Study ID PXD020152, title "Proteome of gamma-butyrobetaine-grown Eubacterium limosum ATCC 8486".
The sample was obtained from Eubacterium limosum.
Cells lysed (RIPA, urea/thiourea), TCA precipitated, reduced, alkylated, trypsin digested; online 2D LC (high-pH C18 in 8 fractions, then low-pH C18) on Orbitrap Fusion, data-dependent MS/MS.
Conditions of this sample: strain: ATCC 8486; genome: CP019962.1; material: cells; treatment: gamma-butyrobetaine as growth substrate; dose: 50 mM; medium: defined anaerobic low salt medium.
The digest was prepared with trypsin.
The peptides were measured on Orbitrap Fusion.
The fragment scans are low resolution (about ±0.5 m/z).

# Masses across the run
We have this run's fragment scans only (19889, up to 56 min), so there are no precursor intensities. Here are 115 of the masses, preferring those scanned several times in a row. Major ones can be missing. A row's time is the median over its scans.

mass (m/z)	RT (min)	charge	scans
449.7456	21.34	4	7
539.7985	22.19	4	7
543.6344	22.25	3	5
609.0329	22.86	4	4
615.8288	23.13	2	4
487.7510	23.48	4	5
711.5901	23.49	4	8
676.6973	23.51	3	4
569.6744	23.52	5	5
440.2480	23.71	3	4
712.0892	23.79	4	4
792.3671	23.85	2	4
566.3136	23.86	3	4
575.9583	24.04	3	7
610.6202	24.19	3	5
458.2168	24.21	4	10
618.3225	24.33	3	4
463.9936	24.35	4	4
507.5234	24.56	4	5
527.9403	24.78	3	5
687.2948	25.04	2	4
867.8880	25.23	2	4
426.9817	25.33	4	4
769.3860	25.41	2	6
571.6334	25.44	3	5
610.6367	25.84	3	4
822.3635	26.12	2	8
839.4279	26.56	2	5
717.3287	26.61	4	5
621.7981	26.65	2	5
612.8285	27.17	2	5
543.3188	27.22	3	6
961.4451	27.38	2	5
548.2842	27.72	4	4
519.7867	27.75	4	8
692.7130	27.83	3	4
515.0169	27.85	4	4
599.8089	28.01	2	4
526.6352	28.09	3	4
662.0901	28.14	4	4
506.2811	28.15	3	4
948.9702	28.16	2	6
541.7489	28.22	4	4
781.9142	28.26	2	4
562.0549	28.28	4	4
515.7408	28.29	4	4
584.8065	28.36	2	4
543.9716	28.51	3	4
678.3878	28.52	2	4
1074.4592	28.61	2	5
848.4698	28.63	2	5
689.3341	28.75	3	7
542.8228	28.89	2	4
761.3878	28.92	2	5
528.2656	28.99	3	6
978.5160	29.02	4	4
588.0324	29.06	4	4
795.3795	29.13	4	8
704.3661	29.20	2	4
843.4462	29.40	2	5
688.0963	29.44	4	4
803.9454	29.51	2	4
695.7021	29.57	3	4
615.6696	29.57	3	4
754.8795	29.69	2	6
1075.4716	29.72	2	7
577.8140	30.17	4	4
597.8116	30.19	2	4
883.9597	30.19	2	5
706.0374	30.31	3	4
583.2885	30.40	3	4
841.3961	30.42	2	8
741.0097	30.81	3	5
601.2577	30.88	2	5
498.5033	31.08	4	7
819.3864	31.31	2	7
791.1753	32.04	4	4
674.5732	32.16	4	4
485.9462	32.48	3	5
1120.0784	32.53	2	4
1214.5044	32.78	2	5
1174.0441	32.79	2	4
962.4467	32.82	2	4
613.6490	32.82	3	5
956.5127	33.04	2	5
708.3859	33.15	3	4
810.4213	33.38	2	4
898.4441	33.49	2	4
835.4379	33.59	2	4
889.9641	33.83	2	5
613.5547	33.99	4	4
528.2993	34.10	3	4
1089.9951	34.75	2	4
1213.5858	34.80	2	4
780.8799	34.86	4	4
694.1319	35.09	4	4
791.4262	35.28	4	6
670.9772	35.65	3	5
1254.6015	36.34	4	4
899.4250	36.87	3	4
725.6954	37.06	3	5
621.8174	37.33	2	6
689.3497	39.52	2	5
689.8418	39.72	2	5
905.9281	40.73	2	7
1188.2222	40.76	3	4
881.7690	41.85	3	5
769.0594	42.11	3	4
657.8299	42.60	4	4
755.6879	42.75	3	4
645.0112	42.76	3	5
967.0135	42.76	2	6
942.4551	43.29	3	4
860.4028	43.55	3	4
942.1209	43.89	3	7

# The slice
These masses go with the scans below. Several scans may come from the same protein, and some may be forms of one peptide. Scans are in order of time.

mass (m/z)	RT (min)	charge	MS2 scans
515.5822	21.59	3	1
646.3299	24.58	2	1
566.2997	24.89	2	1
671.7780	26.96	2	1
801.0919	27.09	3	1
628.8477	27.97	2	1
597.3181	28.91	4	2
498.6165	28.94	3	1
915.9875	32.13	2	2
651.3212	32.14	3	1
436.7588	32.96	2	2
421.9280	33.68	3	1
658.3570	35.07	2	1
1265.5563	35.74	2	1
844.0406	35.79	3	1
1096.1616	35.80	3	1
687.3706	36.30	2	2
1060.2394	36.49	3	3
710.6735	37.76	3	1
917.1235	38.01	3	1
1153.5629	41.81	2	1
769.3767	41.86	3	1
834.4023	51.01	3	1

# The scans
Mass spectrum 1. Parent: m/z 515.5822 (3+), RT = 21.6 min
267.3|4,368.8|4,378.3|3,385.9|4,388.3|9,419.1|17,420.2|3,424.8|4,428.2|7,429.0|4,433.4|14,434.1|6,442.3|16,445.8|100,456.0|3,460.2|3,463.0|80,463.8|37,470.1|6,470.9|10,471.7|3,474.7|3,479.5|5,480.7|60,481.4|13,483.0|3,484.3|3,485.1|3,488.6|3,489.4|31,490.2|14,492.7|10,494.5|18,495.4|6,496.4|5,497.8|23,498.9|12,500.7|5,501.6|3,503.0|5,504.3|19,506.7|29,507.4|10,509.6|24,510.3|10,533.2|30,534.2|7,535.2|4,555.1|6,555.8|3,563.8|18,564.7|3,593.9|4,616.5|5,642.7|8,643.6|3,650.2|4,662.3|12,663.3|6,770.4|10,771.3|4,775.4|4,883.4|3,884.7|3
Annotation:
ion	m/z
y(3) +PM[Oxidation]R	419.1
y(4) +N	533.2
y(5) +E	662.3
y(6) +L	775.4
y(6)^2+	388.3
y(8)^2+ +GQ	480.7
b(4)	484.3
b(7) +TGQ	770.4
b(8) +L	883.4
b(8)^2+	442.3
b(9)^2+ +E	506.7
b(10)^2+ +N	563.8
b(8)-H2O^2+	433.4
b(9)-H2O^2+	497.8
p-H2O^3+	509.6
y(3) iso1	420.2
y(4) iso1	534.2
y(5) iso1	663.3
b(7) iso1	771.3
Sequence: FQHATGQLENPM[Oxidation]R (99%)
Source protein: Large ribosomal subunit protein uL29 (rpmC, A0AAC9QT62)

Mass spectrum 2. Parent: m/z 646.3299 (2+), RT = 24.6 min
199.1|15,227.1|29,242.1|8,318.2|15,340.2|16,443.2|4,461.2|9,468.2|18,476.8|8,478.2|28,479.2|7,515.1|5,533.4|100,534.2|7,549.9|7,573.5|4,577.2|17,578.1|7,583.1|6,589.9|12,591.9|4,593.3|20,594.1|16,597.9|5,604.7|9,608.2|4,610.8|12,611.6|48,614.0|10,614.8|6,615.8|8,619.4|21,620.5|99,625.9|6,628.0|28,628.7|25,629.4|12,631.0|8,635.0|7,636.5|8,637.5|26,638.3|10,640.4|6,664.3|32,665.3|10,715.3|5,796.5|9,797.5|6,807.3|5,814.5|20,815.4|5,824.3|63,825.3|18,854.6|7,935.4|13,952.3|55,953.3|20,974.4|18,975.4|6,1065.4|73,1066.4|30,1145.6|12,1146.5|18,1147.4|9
Annotation:
ion	m/z
y(3) +GNK	318.2
y(4) +C[Carbamidomethyl]	478.2
y(5) +V	577.2
y(6) +S	664.3
y(7) +C[Carbamidomethyl]	824.3
y(8) +Q	952.3
y(8)^2+	476.8
y(9) +I	1065.4
y(9)^2+	533.4
y(10)^2+ +I	589.9
b(2) +II	227.1
b(3) +I	340.2
b(4) +Q	468.2
b(6) +C[Carbamidomethyl]S	715.3
b(7) +V	814.5
b(8) +C[Carbamidomethyl]	974.4
b(10) +GN	1145.6
y(4)-NH3	461.2
y(7)-NH3	807.3
y(8)-NH3	935.4
b(7)-H2O	796.5
a(2)	199.1
p-H2O^2+	637.5
y(4) iso1	479.2
y(5) iso1	578.1
y(6) iso1	665.3
b(7) iso1	815.4
y(7) iso1	825.3
y(8) iso1	953.3
b(8) iso1	975.4
y(9) iso1	1066.4
Sequence: IIIQC[Carbamidomethyl]SVC[Carbamidomethyl]GNK (99%)
Source protein: Uncharacterized protein (B2M23_17895, A0AAC9W4M0)

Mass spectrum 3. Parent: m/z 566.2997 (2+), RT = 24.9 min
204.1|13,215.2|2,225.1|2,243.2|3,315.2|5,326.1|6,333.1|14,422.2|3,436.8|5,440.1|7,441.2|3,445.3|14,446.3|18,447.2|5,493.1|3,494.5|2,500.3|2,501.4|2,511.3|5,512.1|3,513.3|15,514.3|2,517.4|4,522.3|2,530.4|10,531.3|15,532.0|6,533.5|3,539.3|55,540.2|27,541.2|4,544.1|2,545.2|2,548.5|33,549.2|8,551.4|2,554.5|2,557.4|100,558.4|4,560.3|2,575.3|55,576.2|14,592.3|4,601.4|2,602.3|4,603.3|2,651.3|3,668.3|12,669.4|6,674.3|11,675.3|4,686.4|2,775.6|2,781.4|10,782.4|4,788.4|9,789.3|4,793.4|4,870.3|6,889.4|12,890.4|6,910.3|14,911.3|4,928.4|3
Annotation:
ion	m/z
y(2) +GK	204.1
y(3) +E	333.1
y(4) +L	446.3
y(5) +E	575.3
y(6) +V	674.3
y(7) +N	788.4
y(8) +T	889.4
y(8)^2+	445.3
b(2) +EL	243.2
b(6)	686.4
b(8) +LE	928.4
y(3)-H2O	315.2
b(2)-H2O	225.1
b(3)-H2O	326.1
b(4)-H2O	440.1
b(5)-H2O	539.3
b(6)-H2O	668.3
b(7)-H2O	781.4
b(8)-H2O	910.3
a(2)	215.2
p-H2O^2+	557.4
y(4) iso1	447.2
y(5) iso1	576.2
y(6) iso1	675.3
y(7) iso1	789.3
y(8) iso1	890.4
b(8)-H2O iso1	911.3
Sequence: ELTNVELEGK (99%)
Source protein: Large ribosomal subunit protein uL29 (rpmC, A0AAC9QT62)

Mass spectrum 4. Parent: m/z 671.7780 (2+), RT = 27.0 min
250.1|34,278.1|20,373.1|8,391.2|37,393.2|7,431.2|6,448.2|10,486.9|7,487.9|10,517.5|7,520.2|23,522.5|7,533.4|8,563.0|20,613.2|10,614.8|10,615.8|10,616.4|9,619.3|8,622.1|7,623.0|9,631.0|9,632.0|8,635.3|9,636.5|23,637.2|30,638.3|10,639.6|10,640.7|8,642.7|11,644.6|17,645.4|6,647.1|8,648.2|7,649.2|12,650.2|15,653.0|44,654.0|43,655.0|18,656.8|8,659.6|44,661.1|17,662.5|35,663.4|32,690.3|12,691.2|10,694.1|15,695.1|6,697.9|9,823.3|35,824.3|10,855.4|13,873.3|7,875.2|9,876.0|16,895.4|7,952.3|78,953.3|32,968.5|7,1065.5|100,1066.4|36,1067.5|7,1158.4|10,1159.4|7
Annotation:
ion	m/z
y(4)	448.2
y(7) +EMD	823.3
y(8) +E	952.3
y(9) +L	1065.5
y(9)^2+	533.4
y(10)^2+ +Y	614.8
b(2) +NY	278.1
b(3) +L	391.2
b(4) +E	520.2
b(5) +E	649.2
b(7) +MD	895.4
y(4)-NH3	431.2
b(3)-H2O	373.1
a(2)	250.1
p-H2O^2+	662.5
y(7) iso1	824.3
y(8) iso1	953.3
y(9) iso1	1066.4
Sequence: NYLEEMDDGEK (99%)
Source protein: Ribosomal RNA small subunit methyltransferase G (rsmG, A0AAC9QS08)

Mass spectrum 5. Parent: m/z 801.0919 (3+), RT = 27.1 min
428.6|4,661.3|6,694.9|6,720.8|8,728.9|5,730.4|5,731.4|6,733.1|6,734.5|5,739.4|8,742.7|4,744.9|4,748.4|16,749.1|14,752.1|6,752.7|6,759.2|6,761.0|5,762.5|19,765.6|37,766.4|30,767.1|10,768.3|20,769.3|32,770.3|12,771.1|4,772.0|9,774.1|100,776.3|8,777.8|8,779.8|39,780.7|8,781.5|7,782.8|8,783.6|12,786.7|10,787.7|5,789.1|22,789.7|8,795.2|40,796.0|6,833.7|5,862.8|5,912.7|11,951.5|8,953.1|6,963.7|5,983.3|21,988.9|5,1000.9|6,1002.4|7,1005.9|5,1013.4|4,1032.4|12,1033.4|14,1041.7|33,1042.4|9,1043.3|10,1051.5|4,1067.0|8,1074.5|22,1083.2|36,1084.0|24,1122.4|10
Annotation:
ion	m/z
y(20)^2+	983.3
y(21)^2+ +V	1032.4
y(22)^2+ +T	1083.2
y(23)^3+ +H	768.3
b(7)-H2O	661.3
p-H2O^3+	795.2
Sequence: VHTVGNAIM[Oxidation]SGIGIGDKPVTGYAK (85%); else other (15%)
Source protein: Pyruvate kinase (B2M23_14070, A0AAC9QVP6)

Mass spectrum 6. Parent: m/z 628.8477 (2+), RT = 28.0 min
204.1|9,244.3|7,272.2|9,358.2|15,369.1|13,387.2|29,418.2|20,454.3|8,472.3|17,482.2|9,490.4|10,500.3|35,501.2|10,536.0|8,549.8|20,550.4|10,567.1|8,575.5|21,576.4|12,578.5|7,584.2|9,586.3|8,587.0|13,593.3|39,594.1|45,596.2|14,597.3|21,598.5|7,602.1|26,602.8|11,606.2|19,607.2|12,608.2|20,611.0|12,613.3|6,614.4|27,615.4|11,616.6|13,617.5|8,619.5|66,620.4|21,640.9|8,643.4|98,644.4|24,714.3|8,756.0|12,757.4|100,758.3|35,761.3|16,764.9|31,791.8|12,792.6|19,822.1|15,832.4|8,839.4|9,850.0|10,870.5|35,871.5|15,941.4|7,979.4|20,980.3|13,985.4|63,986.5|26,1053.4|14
Annotation:
ion	m/z
y(2) +GK	204.1
y(4) +TI	418.2
y(7) +PGA	643.4
y(8) +N	757.4
y(9) +I	870.5
y(10) +D	985.4
y(11)^2+ +I	549.8
y(12)^2+ +G	578.5
b(3) +TGI	272.2
b(4) +D	387.2
b(5) +I	500.3
b(6) +N	614.4
b(9) +PGA	839.4
b(11) +TI	1053.4
b(4)-H2O	369.1
b(5)-H2O	482.2
b(6)-H2O	596.2
b(6)-NH3	597.3
a(3)	244.3
a(6)	586.3
a(5) or y(5)-NH3	472.3
p-H2O^2+	619.5
b(5) iso1	501.2
b(6) iso1	615.4
y(7) iso1	644.4
y(8) iso1	758.3
y(9) iso1	871.5
y(10) iso1	986.5
Sequence: TGIDINPGATIGK (99%)
Source protein: Serine acetyltransferase (B2M23_19500, A0AAC9QXW5)

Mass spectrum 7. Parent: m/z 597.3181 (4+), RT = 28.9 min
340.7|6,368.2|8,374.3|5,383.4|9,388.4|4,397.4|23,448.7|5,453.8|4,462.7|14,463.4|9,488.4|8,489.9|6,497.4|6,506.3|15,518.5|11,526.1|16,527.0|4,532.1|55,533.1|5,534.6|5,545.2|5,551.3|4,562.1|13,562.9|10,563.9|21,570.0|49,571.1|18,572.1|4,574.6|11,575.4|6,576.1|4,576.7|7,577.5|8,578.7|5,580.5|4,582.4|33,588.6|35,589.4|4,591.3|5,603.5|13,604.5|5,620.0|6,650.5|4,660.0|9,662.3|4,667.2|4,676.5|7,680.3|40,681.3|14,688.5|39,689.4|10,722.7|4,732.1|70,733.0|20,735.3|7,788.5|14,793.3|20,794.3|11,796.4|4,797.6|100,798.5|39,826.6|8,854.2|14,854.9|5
Annotation:
ion	m/z
y(7)	735.3
y(10)^2+ +GDK	518.5
y(12)^2+ +GI	603.5
y(13)^2+ +I	660.0
y(14)^2+ +G	688.5
y(15)^2+ +S	732.1
y(15)^3+	488.4
y(16)^2+ +M	797.6
y(16)^3+	532.1
y(17)^2+ +I	854.2
y(17)^3+	570.0
b(7)	680.3
b(8) +I	793.3
b(8)^2+	397.4
b(9)^2+ +M	462.7
b(10)^2+ +S	506.3
b(13)^2+ +GIG	620.0
b(14)^2+ +I	676.5
b(17)^2+ +GDK	826.6
b(7)-H2O	662.3
b(12)-H2O^2+	582.4
b(7) iso1	681.3
b(8) iso1	794.3
Sequence: VHTVGN[Deamidated]AIMSGIGIGDKPVTGYAK (75%); else other (25%)
Source protein: Pyruvate kinase (B2M23_14070, A0AAC9QVP6), if the peptide is right

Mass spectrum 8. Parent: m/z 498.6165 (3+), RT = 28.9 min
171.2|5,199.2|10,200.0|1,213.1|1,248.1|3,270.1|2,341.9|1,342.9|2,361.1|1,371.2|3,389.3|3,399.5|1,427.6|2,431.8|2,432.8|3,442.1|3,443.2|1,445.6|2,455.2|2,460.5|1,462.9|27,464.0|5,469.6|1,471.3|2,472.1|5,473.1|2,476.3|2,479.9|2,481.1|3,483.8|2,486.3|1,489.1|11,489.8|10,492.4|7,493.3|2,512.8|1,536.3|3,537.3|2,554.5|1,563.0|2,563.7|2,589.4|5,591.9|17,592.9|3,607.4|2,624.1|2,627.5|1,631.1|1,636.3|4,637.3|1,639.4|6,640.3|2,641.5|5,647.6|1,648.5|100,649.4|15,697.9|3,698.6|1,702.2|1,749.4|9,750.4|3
Annotation:
ion	m/z
y(12)^2+	591.9
y(13)^2+ +I	648.5
y(14)^2+ +V	697.9
b(2) +VV	199.2
b(12)^2+	589.4
a(2)	171.2
Sequence: VVIGTVAGDLHDIGK (99%)
Source protein: Corrinoid protein (PTZ04_02875, A0ABT5UJW4)

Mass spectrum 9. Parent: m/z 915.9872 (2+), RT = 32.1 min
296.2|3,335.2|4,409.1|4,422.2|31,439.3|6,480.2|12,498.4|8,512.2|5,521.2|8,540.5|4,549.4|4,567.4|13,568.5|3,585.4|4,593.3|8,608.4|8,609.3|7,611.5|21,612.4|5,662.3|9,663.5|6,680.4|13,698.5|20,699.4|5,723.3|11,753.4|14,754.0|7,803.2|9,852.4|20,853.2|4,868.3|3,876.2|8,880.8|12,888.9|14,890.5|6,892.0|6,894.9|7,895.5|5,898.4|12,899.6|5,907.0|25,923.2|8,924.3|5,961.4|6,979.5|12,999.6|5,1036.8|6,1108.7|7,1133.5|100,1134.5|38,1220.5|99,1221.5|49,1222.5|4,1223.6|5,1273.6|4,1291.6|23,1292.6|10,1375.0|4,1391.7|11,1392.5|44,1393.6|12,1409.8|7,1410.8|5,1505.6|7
Annotation:
ion	m/z
y(2) +C[Carbamidomethyl]R	335.2
y(3) +S	422.2
y(4) +V	521.2
y(5) +S	608.4
y(6) +D	723.3
y(7) +E	852.4
y(8) +A	923.2
y(10) +PL	1133.5
y(10)^2+	567.4
y(11) +S	1220.5
y(12) +A	1291.6
y(13) +T	1392.5
y(14) +I	1505.6
y(14)^2+	753.4
y(15)^2+ +V	803.2
b(4)	439.3
b(5) +T	540.5
b(6) +A	611.5
b(7) +S	698.5
b(11)	1108.7
b(12) +D	1223.6
b(14) +SV	1409.8
y(12)-H2O	1273.6
b(6)-H2O	593.3
b(7)-H2O	680.4
p-H2O^2+	907.0
b(6) iso1	612.4
b(7) iso1	699.4
y(7) iso1	853.2
y(8) iso1	924.3
y(10) iso1	1134.5
y(11) iso1	1221.5
y(12) iso1	1292.6
y(13) iso1	1393.6
b(14) iso1	1410.8
Sequence: ILVITASPLAEDSVSC[Carbamidomethyl]R (99%)
Source protein: FMN dependent NADH:quinone oxidoreductase (azoR, A0AAC9QUK1)

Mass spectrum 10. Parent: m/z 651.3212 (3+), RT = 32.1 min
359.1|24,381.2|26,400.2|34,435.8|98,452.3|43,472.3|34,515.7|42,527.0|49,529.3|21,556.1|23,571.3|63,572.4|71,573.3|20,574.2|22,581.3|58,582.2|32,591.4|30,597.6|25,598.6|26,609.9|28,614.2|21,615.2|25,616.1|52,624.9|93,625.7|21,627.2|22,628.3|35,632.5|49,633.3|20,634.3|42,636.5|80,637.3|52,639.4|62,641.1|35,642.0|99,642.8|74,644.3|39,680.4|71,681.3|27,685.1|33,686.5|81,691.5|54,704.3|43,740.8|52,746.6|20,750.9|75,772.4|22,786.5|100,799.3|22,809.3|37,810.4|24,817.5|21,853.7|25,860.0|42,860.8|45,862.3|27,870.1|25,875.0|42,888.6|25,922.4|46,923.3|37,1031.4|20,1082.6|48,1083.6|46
Annotation:
ion	m/z
y(3) +FSK	381.2
y(4) +A	452.3
y(5) +E	581.3
y(6) +V	680.4
y(7) +E	809.3
y(8) +L	922.4
y(9) +C[Carbamidomethyl]	1082.6
y(11)^2+ +NA	634.3
y(12)^2+ +N	691.5
y(13)^2+ +V	740.8
y(15)^2+ +EI	862.3
b(3) +TQE	359.1
b(4) +I	472.3
b(5) +V	571.3
b(7) +NN	799.3
b(8)^2+ +A	435.8
b(9)^2+ +C[Carbamidomethyl]	515.7
b(10)^2+ +L	572.4
b(12)^2+ +EV	686.5
b(13)^2+ +E	750.9
b(14)^2+ +A	786.5
b(15)^2+ +F	860.0
y(6) iso1	681.3
y(7) iso1	810.4
Sequence: TQEIVNNAC[Carbamidomethyl]LEVEAFSK (99%)
Source protein: FMN dependent NADH:quinone oxidoreductase (azoR, A0AAC9QUK1)

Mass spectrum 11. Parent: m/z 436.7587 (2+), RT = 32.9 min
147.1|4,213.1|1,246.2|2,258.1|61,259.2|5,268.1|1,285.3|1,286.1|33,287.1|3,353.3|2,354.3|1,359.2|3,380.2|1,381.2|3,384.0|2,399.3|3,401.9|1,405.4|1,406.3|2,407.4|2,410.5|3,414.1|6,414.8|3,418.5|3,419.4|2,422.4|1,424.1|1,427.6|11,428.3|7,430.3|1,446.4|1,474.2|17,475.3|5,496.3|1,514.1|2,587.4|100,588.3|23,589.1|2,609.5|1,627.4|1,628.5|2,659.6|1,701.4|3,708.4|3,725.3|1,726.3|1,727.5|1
Annotation:
ion	m/z
y(1) +K	147.1
y(5)^2+	286.1
b(7)-H2O	708.4
p-H2O^2+	427.6
Sequence: EGDILVVK (35%); else RQIGDRK (35%); else other (30%)
Source protein: Pyruvate kinase (B2M23_14070, A0AAC9QVP6), if the peptide is right

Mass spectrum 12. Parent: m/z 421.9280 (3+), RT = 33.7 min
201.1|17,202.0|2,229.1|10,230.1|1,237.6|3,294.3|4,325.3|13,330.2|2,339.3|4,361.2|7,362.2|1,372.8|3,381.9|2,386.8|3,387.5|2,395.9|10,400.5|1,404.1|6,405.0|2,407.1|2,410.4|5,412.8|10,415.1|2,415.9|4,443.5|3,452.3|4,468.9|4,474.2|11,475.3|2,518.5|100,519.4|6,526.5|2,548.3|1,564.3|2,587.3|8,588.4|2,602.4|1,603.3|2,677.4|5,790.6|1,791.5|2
Annotation:
ion	m/z
y(3) +VDK	361.2
y(4) +L	474.2
y(4)^2+	237.6
y(5) +I	587.3
y(5)^2+	294.3
y(8)^2+ +HVI	468.9
y(9)^2+ +V	518.5
b(2) +DL	229.1
b(5) +VHV	564.3
b(6) +I	677.4
b(6)^2+	339.3
b(7)^2+ +I	395.9
b(8)^2+ +L	452.3
b(7)-H2O^2+	386.8
a(2)	201.1
p-H2O^3+	415.9
y(3) iso1	362.2
y(4) iso1	475.3
y(5) iso1	588.4
Sequence: DLVHVIILVDK (99%)
Source protein: Ribosomal RNA small subunit methyltransferase G (rsmG, A0AAC9QS08)

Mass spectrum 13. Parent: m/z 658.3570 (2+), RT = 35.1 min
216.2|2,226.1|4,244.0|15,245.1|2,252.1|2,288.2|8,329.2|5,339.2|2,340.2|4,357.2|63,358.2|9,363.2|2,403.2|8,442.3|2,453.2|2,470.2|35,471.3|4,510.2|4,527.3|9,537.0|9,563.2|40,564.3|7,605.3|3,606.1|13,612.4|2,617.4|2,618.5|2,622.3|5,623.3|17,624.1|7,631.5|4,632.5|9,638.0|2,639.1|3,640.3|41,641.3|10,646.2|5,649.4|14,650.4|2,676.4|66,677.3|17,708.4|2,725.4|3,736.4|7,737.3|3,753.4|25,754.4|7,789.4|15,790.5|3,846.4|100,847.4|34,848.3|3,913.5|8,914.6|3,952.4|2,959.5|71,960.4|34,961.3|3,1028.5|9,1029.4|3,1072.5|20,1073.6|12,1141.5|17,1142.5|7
Annotation:
ion	m/z
y(2) +IR	288.2
y(3) +D	403.2
y(4) +C[Carbamidomethyl]	563.2
y(5) +L	676.4
y(6) +I	789.4
y(7) +G	846.4
y(8) +I	959.5
y(9) +I	1072.5
y(9)^2+	537.0
b(2) +NE	244.0
b(3) +I	357.2
b(4) +I	470.2
b(5) +G	527.3
b(6) +I	640.3
b(7) +L	753.4
b(8) +C[Carbamidomethyl]	913.5
b(9) +D	1028.5
b(10) +I	1141.5
b(2)-H2O	226.1
b(3)-NH3	340.2
b(4)-NH3	453.2
b(5)-NH3	510.2
b(6)-H2O	622.3
b(6)-NH3	623.3
b(7)-NH3	736.4
a(2)	216.2
a(3)	329.2
a(6)	612.4
a(7)	725.4
p-H2O^2+	649.4
b(3) iso1	358.2
b(4) iso1	471.3
y(4) iso1	564.3
b(6)-NH3 iso1	624.1
b(6) iso1	641.3
y(5) iso1	677.3
b(7)-NH3 iso1	737.3
b(7) iso1	754.4
y(6) iso1	790.5
y(7) iso1	847.4
b(8) iso1	914.6
y(8) iso1	960.4
b(9) iso1	1029.4
y(9) iso1	1073.6
b(10) iso1	1142.5
Sequence: NEIIGILC[Carbamidomethyl]DIR (99%)
Source protein: Serine acetyltransferase (B2M23_19500, A0AAC9QXW5)

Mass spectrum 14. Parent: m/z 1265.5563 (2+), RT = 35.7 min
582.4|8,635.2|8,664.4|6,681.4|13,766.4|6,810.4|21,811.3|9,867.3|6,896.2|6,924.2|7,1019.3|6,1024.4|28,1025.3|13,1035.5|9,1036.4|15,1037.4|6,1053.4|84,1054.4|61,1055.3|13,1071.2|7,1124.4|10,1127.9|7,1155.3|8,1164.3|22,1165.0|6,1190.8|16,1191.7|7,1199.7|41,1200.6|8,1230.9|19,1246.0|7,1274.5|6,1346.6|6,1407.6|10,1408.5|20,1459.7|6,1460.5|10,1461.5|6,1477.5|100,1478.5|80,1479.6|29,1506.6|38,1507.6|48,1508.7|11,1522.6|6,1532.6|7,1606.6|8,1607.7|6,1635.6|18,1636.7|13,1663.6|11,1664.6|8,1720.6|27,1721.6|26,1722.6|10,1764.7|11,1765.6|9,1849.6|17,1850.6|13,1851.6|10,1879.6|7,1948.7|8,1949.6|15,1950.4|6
Annotation:
ion	m/z
y(6)	766.4
y(8) +EE	1024.4
y(12)	1477.5
y(13) +E	1606.6
y(14) +G	1663.6
y(15) +G	1720.6
y(16) +E	1849.6
y(17) +V	1948.7
b(5)	582.4
b(6) +V	681.4
b(7) +E	810.4
b(8) +G	867.3
b(9) +G	924.2
b(10) +E	1053.4
b(13) +PQE	1407.6
b(14) +V	1506.6
b(15) +E	1635.6
b(16) +E	1764.7
y(5)-NH3	635.2
y(12)-NH3	1460.5
b(6)-NH3	664.4
b(10)-H2O	1035.5
b(10)-NH3	1036.4
a(9)	896.2
b(7) iso1	811.3
y(8) iso1	1025.3
b(10)-NH3 iso1	1037.4
b(10) iso1	1054.4
y(12)-NH3 iso1	1461.5
y(12) iso1	1478.5
b(15) iso1	1636.7
y(14) iso1	1664.6
y(15) iso1	1721.6
b(16) iso1	1765.6
y(16) iso1	1850.6
Sequence: NPELQVEGGEPQEVEENFDWAN (90%)
Source protein: Serine acetyltransferase (B2M23_19500, A0AAC9QXW5)

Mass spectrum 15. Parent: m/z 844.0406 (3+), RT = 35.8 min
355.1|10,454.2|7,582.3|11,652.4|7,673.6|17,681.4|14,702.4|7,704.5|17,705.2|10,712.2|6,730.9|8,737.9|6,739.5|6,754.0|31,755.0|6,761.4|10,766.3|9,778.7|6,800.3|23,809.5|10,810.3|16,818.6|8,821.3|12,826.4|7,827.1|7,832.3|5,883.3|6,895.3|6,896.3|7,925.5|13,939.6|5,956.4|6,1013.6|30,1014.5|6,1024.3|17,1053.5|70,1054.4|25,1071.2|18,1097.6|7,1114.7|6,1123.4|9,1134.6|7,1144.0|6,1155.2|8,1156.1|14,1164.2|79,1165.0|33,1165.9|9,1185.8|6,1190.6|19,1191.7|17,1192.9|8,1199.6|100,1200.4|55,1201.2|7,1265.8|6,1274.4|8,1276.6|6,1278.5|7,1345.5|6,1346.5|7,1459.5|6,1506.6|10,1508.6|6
The same neutral mass as scan 14, in a different charge state and at about the same time. Shared peaks include that scan's b(5), b(6), b(7), b(10), b(14), y(6) and y(8).
Annotation:
ion	m/z
y(5)	652.4
y(6) +N	766.3
y(7) +E	895.3
y(8) +E	1024.3
y(9) +V	1123.4
b(4)	454.2
b(5) +Q	582.3
b(6) +V	681.4
b(7) +E	810.3
b(10) +GGE	1053.5
b(12) +PQ	1278.5
b(13)^2+ +E	704.5
b(14) +V	1506.6
b(14)^2+	754.0
b(15)^2+ +E	818.6
b(18)^2+ +ENF	1013.6
b(19)^2+ +D	1071.2
b(20)^2+ +W	1164.2
b(21)^2+ +A	1199.6
b(15)-H2O^2+	809.5
b(20)-H2O^2+	1155.2
b(21)-H2O^2+	1190.6
b(10) iso1	1054.4
Sequence: NPELQVEGGEPQEVEENFDWAN (99%)
Source protein: Serine acetyltransferase (B2M23_19500, A0AAC9QXW5)

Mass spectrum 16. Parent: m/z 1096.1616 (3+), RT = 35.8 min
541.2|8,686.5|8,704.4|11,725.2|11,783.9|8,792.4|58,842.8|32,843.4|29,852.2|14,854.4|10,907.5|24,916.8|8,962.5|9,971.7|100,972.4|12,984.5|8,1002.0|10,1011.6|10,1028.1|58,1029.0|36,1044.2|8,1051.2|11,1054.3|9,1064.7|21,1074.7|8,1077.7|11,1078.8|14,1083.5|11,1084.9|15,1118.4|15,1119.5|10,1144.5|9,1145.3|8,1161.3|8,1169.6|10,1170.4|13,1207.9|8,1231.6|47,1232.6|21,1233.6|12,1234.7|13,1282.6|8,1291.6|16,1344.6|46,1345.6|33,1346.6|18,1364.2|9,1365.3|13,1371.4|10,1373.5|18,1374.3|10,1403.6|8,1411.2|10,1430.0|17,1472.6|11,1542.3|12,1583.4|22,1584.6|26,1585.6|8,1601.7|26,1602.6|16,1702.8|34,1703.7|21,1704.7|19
Annotation:
ion	m/z
y(6)	725.2
y(7) +E	854.4
y(12)	1371.4
y(14) +PD	1583.4
y(15)^2+ +T	842.8
y(16)^2+ +E	907.5
y(17)^2+ +Q	971.7
y(18)^2+ +I	1028.1
y(19)^2+ +I	1084.9
y(23)^2+	1291.6
y(24)^2+ +Y	1373.5
y(25)^2+ +L	1430.0
b(6)	541.2
b(7) +Y	704.4
b(11)	1118.4
b(12) +I	1231.6
b(13) +I	1344.6
b(14) +Q	1472.6
b(15) +E	1601.7
b(16) +T	1702.8
b(16)^2+	852.2
y(17)-H2O^2+	962.5
y(23)-H2O^2+	1282.6
y(24)-H2O^2+	1364.2
y(14)^2+ or b(15)-H2O^2+	792.4
y(21)^2+ or y(10)	1169.6
b(11) iso1	1119.5
b(12) iso1	1232.6
b(13) iso1	1345.6
b(15) iso1	1602.6
b(16) iso1	1703.7
Sequence: EAGAVLYDEGLIIQETPDSDGEEEC[Carbamidomethyl]VDFGK isolated at M+1 (80%); else EAGAVLYDEGLIIQ[Deamidated]ETPDSDGEEEC[Carbamidomethyl]VDFGK (5%)
Source protein: Flavodoxin (B2M23_20255, A0AAC9QY90)

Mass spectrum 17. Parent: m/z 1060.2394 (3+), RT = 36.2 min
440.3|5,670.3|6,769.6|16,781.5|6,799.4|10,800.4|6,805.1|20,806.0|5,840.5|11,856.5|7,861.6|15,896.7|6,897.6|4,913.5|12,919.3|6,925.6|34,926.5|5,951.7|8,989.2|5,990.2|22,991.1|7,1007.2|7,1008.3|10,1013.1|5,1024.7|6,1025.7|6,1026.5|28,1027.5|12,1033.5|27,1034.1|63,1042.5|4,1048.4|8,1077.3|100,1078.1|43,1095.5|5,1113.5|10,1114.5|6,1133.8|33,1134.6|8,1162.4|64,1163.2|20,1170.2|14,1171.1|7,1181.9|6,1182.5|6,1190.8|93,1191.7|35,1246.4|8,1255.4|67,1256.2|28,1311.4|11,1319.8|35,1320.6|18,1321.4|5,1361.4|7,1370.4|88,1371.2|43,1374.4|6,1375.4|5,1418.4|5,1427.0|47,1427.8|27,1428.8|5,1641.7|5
Annotation:
ion	m/z
y(8)	840.5
y(14)^2+	769.6
y(15)^2+ +A	805.1
y(16)^2+ +I	861.6
y(18)^2+ +GA	925.6
y(19)^2+ +E	990.2
y(20)^2+ +S	1033.5
y(21)^2+ +S	1077.3
y(22)^2+ +L	1133.8
y(23)^2+ +G	1162.4
y(24)^2+ +G	1190.8
y(25)^2+ +E	1255.4
y(26)^2+ +E	1319.8
y(27)^2+ +T	1370.4
y(28)^2+ +I	1427.0
y(28)^3+	951.7
y(30)^3+ +AI	1013.1
b(5)	440.3
b(7) +TE	670.3
b(8) +E	799.4
b(9) +G	856.5
b(10) +G	913.5
b(11) +L	1026.5
b(18)	1641.7
b(24)^2+	1170.2
b(28)^2+	1374.4
y(20)-H2O^2+	1024.7
y(25)-H2O^2+	1246.4
y(27)-H2O^2+	1361.4
b(8)-H2O	781.5
b(12)-H2O	1095.5
b(13)-H2O	1182.5
b(12) or b(23)^2+	1113.5
b(8) iso1	800.4
b(11) iso1	1027.5
Sequence: AAAIITEEGGLSSEGAIAGLHYNIPVIVGVEK (99%)
Source protein: Pyruvate kinase (B2M23_14070, A0AAC9QVP6)

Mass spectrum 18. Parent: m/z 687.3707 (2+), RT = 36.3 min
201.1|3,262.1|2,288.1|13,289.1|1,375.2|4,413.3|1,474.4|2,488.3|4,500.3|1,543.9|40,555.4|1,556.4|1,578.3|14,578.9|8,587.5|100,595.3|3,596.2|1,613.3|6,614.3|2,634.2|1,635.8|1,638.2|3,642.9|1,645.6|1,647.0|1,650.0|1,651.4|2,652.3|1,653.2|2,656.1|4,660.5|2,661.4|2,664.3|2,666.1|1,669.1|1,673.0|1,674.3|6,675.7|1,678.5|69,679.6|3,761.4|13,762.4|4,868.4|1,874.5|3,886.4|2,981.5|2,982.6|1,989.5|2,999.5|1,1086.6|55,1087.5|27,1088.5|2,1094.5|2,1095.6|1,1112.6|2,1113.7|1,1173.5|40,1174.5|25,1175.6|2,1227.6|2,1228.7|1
Annotation:
ion	m/z
y(2) +DK	262.1
y(3) +L	375.2
y(4) +I	488.3
y(5) +W	674.3
y(6) +S	761.4
y(7) +I	874.5
y(8) +D	989.5
y(9) +P	1086.6
y(9)^2+	543.9
y(10) +S	1173.5
y(10)^2+	587.5
b(2) +SL	201.1
b(3) +S	288.1
b(6) +PDI	613.3
b(8) +SW	886.4
b(9) +I	999.5
b(10) +L	1112.6
b(11) +D	1227.6
y(10)-H2O^2+	578.3
b(6)-H2O	595.3
b(9)-H2O	981.5
b(10)-H2O	1094.5
p-H2O^2+	678.5
b(6)-H2O iso1	596.2
b(6) iso1	614.3
y(6) iso1	762.4
b(9)-H2O iso1	982.6
y(9) iso1	1087.5
b(10)-H2O iso1	1095.6
b(10) iso1	1113.7
y(10) iso1	1174.5
b(11) iso1	1228.7
Sequence: SLSPDISWILDK (99%)
Source protein: Pyruvate kinase (B2M23_14070, A0AAC9QVP6)

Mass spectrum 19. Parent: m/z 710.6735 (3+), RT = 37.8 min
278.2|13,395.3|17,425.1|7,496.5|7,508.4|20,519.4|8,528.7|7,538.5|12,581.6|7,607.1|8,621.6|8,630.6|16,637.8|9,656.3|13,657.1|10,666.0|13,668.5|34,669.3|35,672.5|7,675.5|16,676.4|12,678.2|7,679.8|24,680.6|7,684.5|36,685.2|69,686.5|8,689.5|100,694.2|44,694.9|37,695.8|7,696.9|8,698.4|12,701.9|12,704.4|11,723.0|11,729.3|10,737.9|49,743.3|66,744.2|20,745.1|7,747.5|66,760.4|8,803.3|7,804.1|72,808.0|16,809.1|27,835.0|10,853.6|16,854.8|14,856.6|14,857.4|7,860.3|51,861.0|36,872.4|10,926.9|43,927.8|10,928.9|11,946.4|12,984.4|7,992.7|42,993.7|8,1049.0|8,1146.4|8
Annotation:
ion	m/z
y(2) +MK	278.2
y(4) +AF	496.5
y(5) +C[Carbamidomethyl]	656.3
y(6) +S	743.3
y(7) +I	856.6
y(9)^2+ +AQ	528.7
b(4)	519.4
b(6) +AV	689.5
b(7) +A	760.4
b(10)^2+ +DEA	538.5
b(13)^2+ +AQI	694.2
b(14)^2+ +S	737.9
b(16)^2+ +C[Carbamidomethyl]A	853.6
b(17)^2+ +F	926.9
b(18)^2+ +M	992.7
b(6)-NH3	672.5
b(14)-H2O^2+	729.3
b(15)-H2O^2+	809.1
y(6) iso1	744.2
Sequence: YQVQAVADEAAQISC[Carbamidomethyl]AFMK (99%)
Source protein: Serine acetyltransferase (B2M23_19500, A0AAC9QXW5)

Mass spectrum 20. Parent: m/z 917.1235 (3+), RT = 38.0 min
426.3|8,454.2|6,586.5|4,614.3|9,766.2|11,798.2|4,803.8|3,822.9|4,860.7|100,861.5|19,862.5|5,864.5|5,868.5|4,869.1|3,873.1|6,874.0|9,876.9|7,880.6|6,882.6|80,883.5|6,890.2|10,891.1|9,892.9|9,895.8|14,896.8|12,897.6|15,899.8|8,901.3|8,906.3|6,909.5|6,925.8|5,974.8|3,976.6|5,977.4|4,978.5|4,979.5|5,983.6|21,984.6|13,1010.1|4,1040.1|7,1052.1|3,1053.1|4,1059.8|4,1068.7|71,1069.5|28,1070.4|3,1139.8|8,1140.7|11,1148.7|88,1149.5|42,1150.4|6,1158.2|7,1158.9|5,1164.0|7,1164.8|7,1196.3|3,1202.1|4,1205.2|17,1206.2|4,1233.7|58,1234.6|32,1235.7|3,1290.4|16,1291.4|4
Annotation:
ion	m/z
y(15)^2+	861.5
y(17)^2+ +ED	983.6
y(18)^2+ +I	1040.1
y(19)^2+ +G	1068.7
y(20)^2+ +C[Carbamidomethyl]	1148.7
y(20)^3+	766.2
y(21)^2+ +L	1205.2
y(22)^2+ +G	1233.7
y(23)^2+ +L	1290.4
y(23)^3+	860.7
b(5)	454.2
b(6) +C[Carbamidomethyl]	614.3
a(5)	426.3
Sequence: GILGLC[Carbamidomethyl]GIEDVSVLYAQGMEERPDK (90%)
Source protein: FMN dependent NADH:quinone oxidoreductase (azoR, A0AAC9QUK1)

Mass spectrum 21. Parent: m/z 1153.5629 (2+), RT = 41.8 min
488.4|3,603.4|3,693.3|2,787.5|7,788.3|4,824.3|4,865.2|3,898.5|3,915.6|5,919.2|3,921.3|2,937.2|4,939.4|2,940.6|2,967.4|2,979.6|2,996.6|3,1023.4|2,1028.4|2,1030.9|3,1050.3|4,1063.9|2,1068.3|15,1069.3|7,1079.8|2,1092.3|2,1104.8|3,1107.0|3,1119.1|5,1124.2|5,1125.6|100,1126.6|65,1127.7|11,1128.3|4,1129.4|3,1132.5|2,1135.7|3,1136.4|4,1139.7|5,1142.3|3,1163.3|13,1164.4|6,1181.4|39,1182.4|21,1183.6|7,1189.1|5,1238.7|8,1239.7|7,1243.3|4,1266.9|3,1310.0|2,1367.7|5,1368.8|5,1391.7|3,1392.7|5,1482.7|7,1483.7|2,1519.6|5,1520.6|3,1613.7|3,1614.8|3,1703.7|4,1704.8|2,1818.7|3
Annotation:
ion	m/z
y(4)	488.4
y(5) +D	603.4
y(7) +AI	787.5
y(8) +Q	915.6
y(9) +L	1028.4
y(10) +P	1125.6
y(11) +I	1238.7
y(12) +E	1367.7
y(13) +D	1482.7
y(14) +M	1613.7
b(6)	693.3
b(7) +M	824.3
b(8) +D	939.4
b(9) +E	1068.3
b(10) +I	1181.4
b(12) +PL	1391.7
b(13) +Q	1519.6
b(15) +AI	1703.7
b(16) +D	1818.7
y(8)-NH3	898.5
b(8)-H2O	921.3
b(9)-H2O	1050.3
b(10)-H2O	1163.3
b(9) iso1	1069.3
y(10) iso1	1126.6
b(10)-H2O iso1	1164.4
b(10) iso1	1182.4
y(11) iso1	1239.7
y(12) iso1	1368.8
y(13) iso1	1483.7
b(13) iso1	1520.6
y(14) iso1	1614.8
b(15) iso1	1704.8
Sequence: AFTDEEMDEIPLQAIDDIIK (99%)
Source protein: Uncharacterized protein (B2M23_05385, A0AAC9W2L2)

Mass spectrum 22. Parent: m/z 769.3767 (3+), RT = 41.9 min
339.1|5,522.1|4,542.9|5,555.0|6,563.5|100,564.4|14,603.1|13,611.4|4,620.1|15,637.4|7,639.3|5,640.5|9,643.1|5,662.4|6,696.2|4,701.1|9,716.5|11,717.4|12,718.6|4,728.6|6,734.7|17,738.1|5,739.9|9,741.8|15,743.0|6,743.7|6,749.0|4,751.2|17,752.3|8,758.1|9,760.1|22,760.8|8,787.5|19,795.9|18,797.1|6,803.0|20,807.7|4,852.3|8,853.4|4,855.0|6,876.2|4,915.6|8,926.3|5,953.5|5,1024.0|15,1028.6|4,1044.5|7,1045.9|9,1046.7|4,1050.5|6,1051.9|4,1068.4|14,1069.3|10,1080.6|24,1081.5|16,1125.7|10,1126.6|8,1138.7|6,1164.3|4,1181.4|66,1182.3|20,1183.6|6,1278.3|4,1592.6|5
The same neutral mass as scan 21, at another charge and at about the same time. The peaks in common include that scan's b(9), b(10), y(5), y(7), y(8), y(9) and y(10).
Annotation:
ion	m/z
y(5)	603.1
y(6) +I	716.5
y(7) +A	787.5
y(8) +Q	915.6
y(9) +L	1028.6
y(10) +P	1125.7
y(10)^2+	563.5
y(11)^2+ +I	620.1
y(13)^2+ +DE	741.8
y(14)^2+ +M	807.7
y(18)^2+	1044.5
b(9)	1068.4
b(10) +I	1181.4
b(13)^2+ +PLQ	760.8
b(14)^2+ +A	795.9
b(15)^2+ +I	852.3
b(18)^2+ +DDI	1024.0
b(19)^2+ +I	1080.6
b(9)-H2O	1050.5
b(9) iso1	1069.3
y(10) iso1	1126.6
b(10) iso1	1182.3
Sequence: AFTDEEMDEIPLQAIDDIIK (99%)
Source protein: Uncharacterized protein (B2M23_05385, A0AAC9W2L2)

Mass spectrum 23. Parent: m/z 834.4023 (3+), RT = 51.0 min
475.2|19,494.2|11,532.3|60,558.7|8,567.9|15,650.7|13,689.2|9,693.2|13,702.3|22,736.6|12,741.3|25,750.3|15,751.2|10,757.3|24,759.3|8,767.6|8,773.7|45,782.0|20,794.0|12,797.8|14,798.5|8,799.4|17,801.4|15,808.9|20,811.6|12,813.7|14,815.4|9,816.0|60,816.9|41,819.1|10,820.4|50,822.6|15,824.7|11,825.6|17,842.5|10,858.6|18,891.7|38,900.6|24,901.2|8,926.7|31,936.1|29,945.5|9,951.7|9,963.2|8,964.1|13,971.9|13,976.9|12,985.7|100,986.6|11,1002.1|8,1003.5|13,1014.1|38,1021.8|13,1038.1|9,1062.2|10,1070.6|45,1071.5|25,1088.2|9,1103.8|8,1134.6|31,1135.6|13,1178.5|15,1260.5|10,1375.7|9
Annotation:
ion	m/z
y(4)	475.2
y(5) +G	532.3
y(7) +AV	702.3
y(8) +V	801.4
y(9) +G	858.6
y(10) +S	945.5
y(20)^2+	971.9
y(21)^2+ +V	1021.8
b(15)^2+	750.3
b(17)^2+ +GS	822.6
b(19)^2+ +GV	900.6
b(20)^2+ +A	936.1
b(21)^2+ +V	985.7
b(22)^2+ +G	1014.1
b(23)^2+ +L	1070.6
b(24)^2+ +Q	1134.6
b(25)^2+ +S	1178.5
b(15)-H2O^2+	741.3
y(19)^2+ or b(19)-H2O^2+	891.7
Sequence: SSDVAVC[Carbamidomethyl]GHDAAELSGSGVAVGLQSK (99%)
Source protein: Propanediol dehydratase (pduD, A0A0U3G516)

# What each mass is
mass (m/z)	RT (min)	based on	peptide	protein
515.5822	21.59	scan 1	FQHATGQLENPM[Oxidation]R	rpmC
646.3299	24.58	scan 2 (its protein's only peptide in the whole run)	IIIQC[Carbamidomethyl]SVC[Carbamidomethyl]GNK	Uncharacterized protein (A0AAC9W4M0) (rests on one peptide)
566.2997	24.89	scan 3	ELTNVELEGK	rpmC
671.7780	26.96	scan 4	NYLEEMDDGEK	rsmG
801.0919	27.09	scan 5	VHTVGNAIM[Oxidation]SGIGIGDKPVTGYAK	Pyruvate kinase (A0AAC9QVP6)
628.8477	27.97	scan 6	TGIDINPGATIGK	Serine acetyltransferase (A0AAC9QXW5)
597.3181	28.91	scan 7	VHTVGN[Deamidated]AIMSGIGIGDKPVTGYAK (uncertain)	Pyruvate kinase (A0AAC9QVP6), if the peptide is right
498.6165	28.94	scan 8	VVIGTVAGDLHDIGK	Corrinoid protein (A0ABT5UJW4)
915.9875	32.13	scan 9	ILVITASPLAEDSVSC[Carbamidomethyl]R	azoR
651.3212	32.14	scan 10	TQEIVNNAC[Carbamidomethyl]LEVEAFSK	azoR
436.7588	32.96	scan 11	EGDILVVK (only a guess)	Pyruvate kinase (A0AAC9QVP6), if the peptide is right
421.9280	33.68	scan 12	DLVHVIILVDK	rsmG
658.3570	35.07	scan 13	NEIIGILC[Carbamidomethyl]DIR	Serine acetyltransferase (A0AAC9QXW5)
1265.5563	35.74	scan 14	NPELQVEGGEPQEVEENFDWAN	Serine acetyltransferase (A0AAC9QXW5)
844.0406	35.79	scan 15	NPELQVEGGEPQEVEENFDWAN	Serine acetyltransferase (A0AAC9QXW5)
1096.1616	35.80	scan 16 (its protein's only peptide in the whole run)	EAGAVLYDEGLIIQETPDSDGEEEC[Carbamidomethyl]VDFGK isolated at M+1 (uncertain)	Flavodoxin (A0AAC9QY90) (rests on one peptide)
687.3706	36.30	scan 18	SLSPDISWILDK	Pyruvate kinase (A0AAC9QVP6)
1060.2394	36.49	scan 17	AAAIITEEGGLSSEGAIAGLHYNIPVIVGVEK	Pyruvate kinase (A0AAC9QVP6)
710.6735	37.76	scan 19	YQVQAVADEAAQISC[Carbamidomethyl]AFMK	Serine acetyltransferase (A0AAC9QXW5)
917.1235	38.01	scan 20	GILGLC[Carbamidomethyl]GIEDVSVLYAQGMEERPDK	azoR
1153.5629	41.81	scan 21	AFTDEEMDEIPLQAIDDIIK	Uncharacterized protein (A0AAC9W2L2)
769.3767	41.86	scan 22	AFTDEEMDEIPLQAIDDIIK	Uncharacterized protein (A0AAC9W2L2)
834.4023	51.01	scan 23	SSDVAVC[Carbamidomethyl]GHDAAELSGSGVAVGLQSK	pduD

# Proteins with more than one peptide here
- Scans 1 and 3: 2 peptides of Large ribosomal subunit protein uL29 (rpmC, A0AAC9QT62). These scans cover residues 8-17 and 30-42 of its 67 residues.
- Scans 4 and 12: 2 peptides of Ribosomal RNA small subunit methyltransferase G (rsmG, A0AAC9QS08). These scans cover residues 176-186 and 207-217 of its 239 residues.
- Scans 5, 17 and 18: 3 peptides of Pyruvate kinase (B2M23_14070, A0AAC9QVP6). These scans cover residues 466-489 and 509-552 of its 580 residues. Scans 7 and 11 may belong here too.
- Scans 6, 13, 14, 15 and 19: 4 peptides of Serine acetyltransferase (B2M23_19500, A0AAC9QXW5). These scans cover residues 38-48, 99-117, 185-197 and 292-313 of its 313 residues.
- Scans 9, 10 and 20: 3 peptides of FMN dependent NADH:quinone oxidoreductase (azoR, A0AAC9QUK1). These scans cover residues 4-20 and 158-199 of its 201 residues.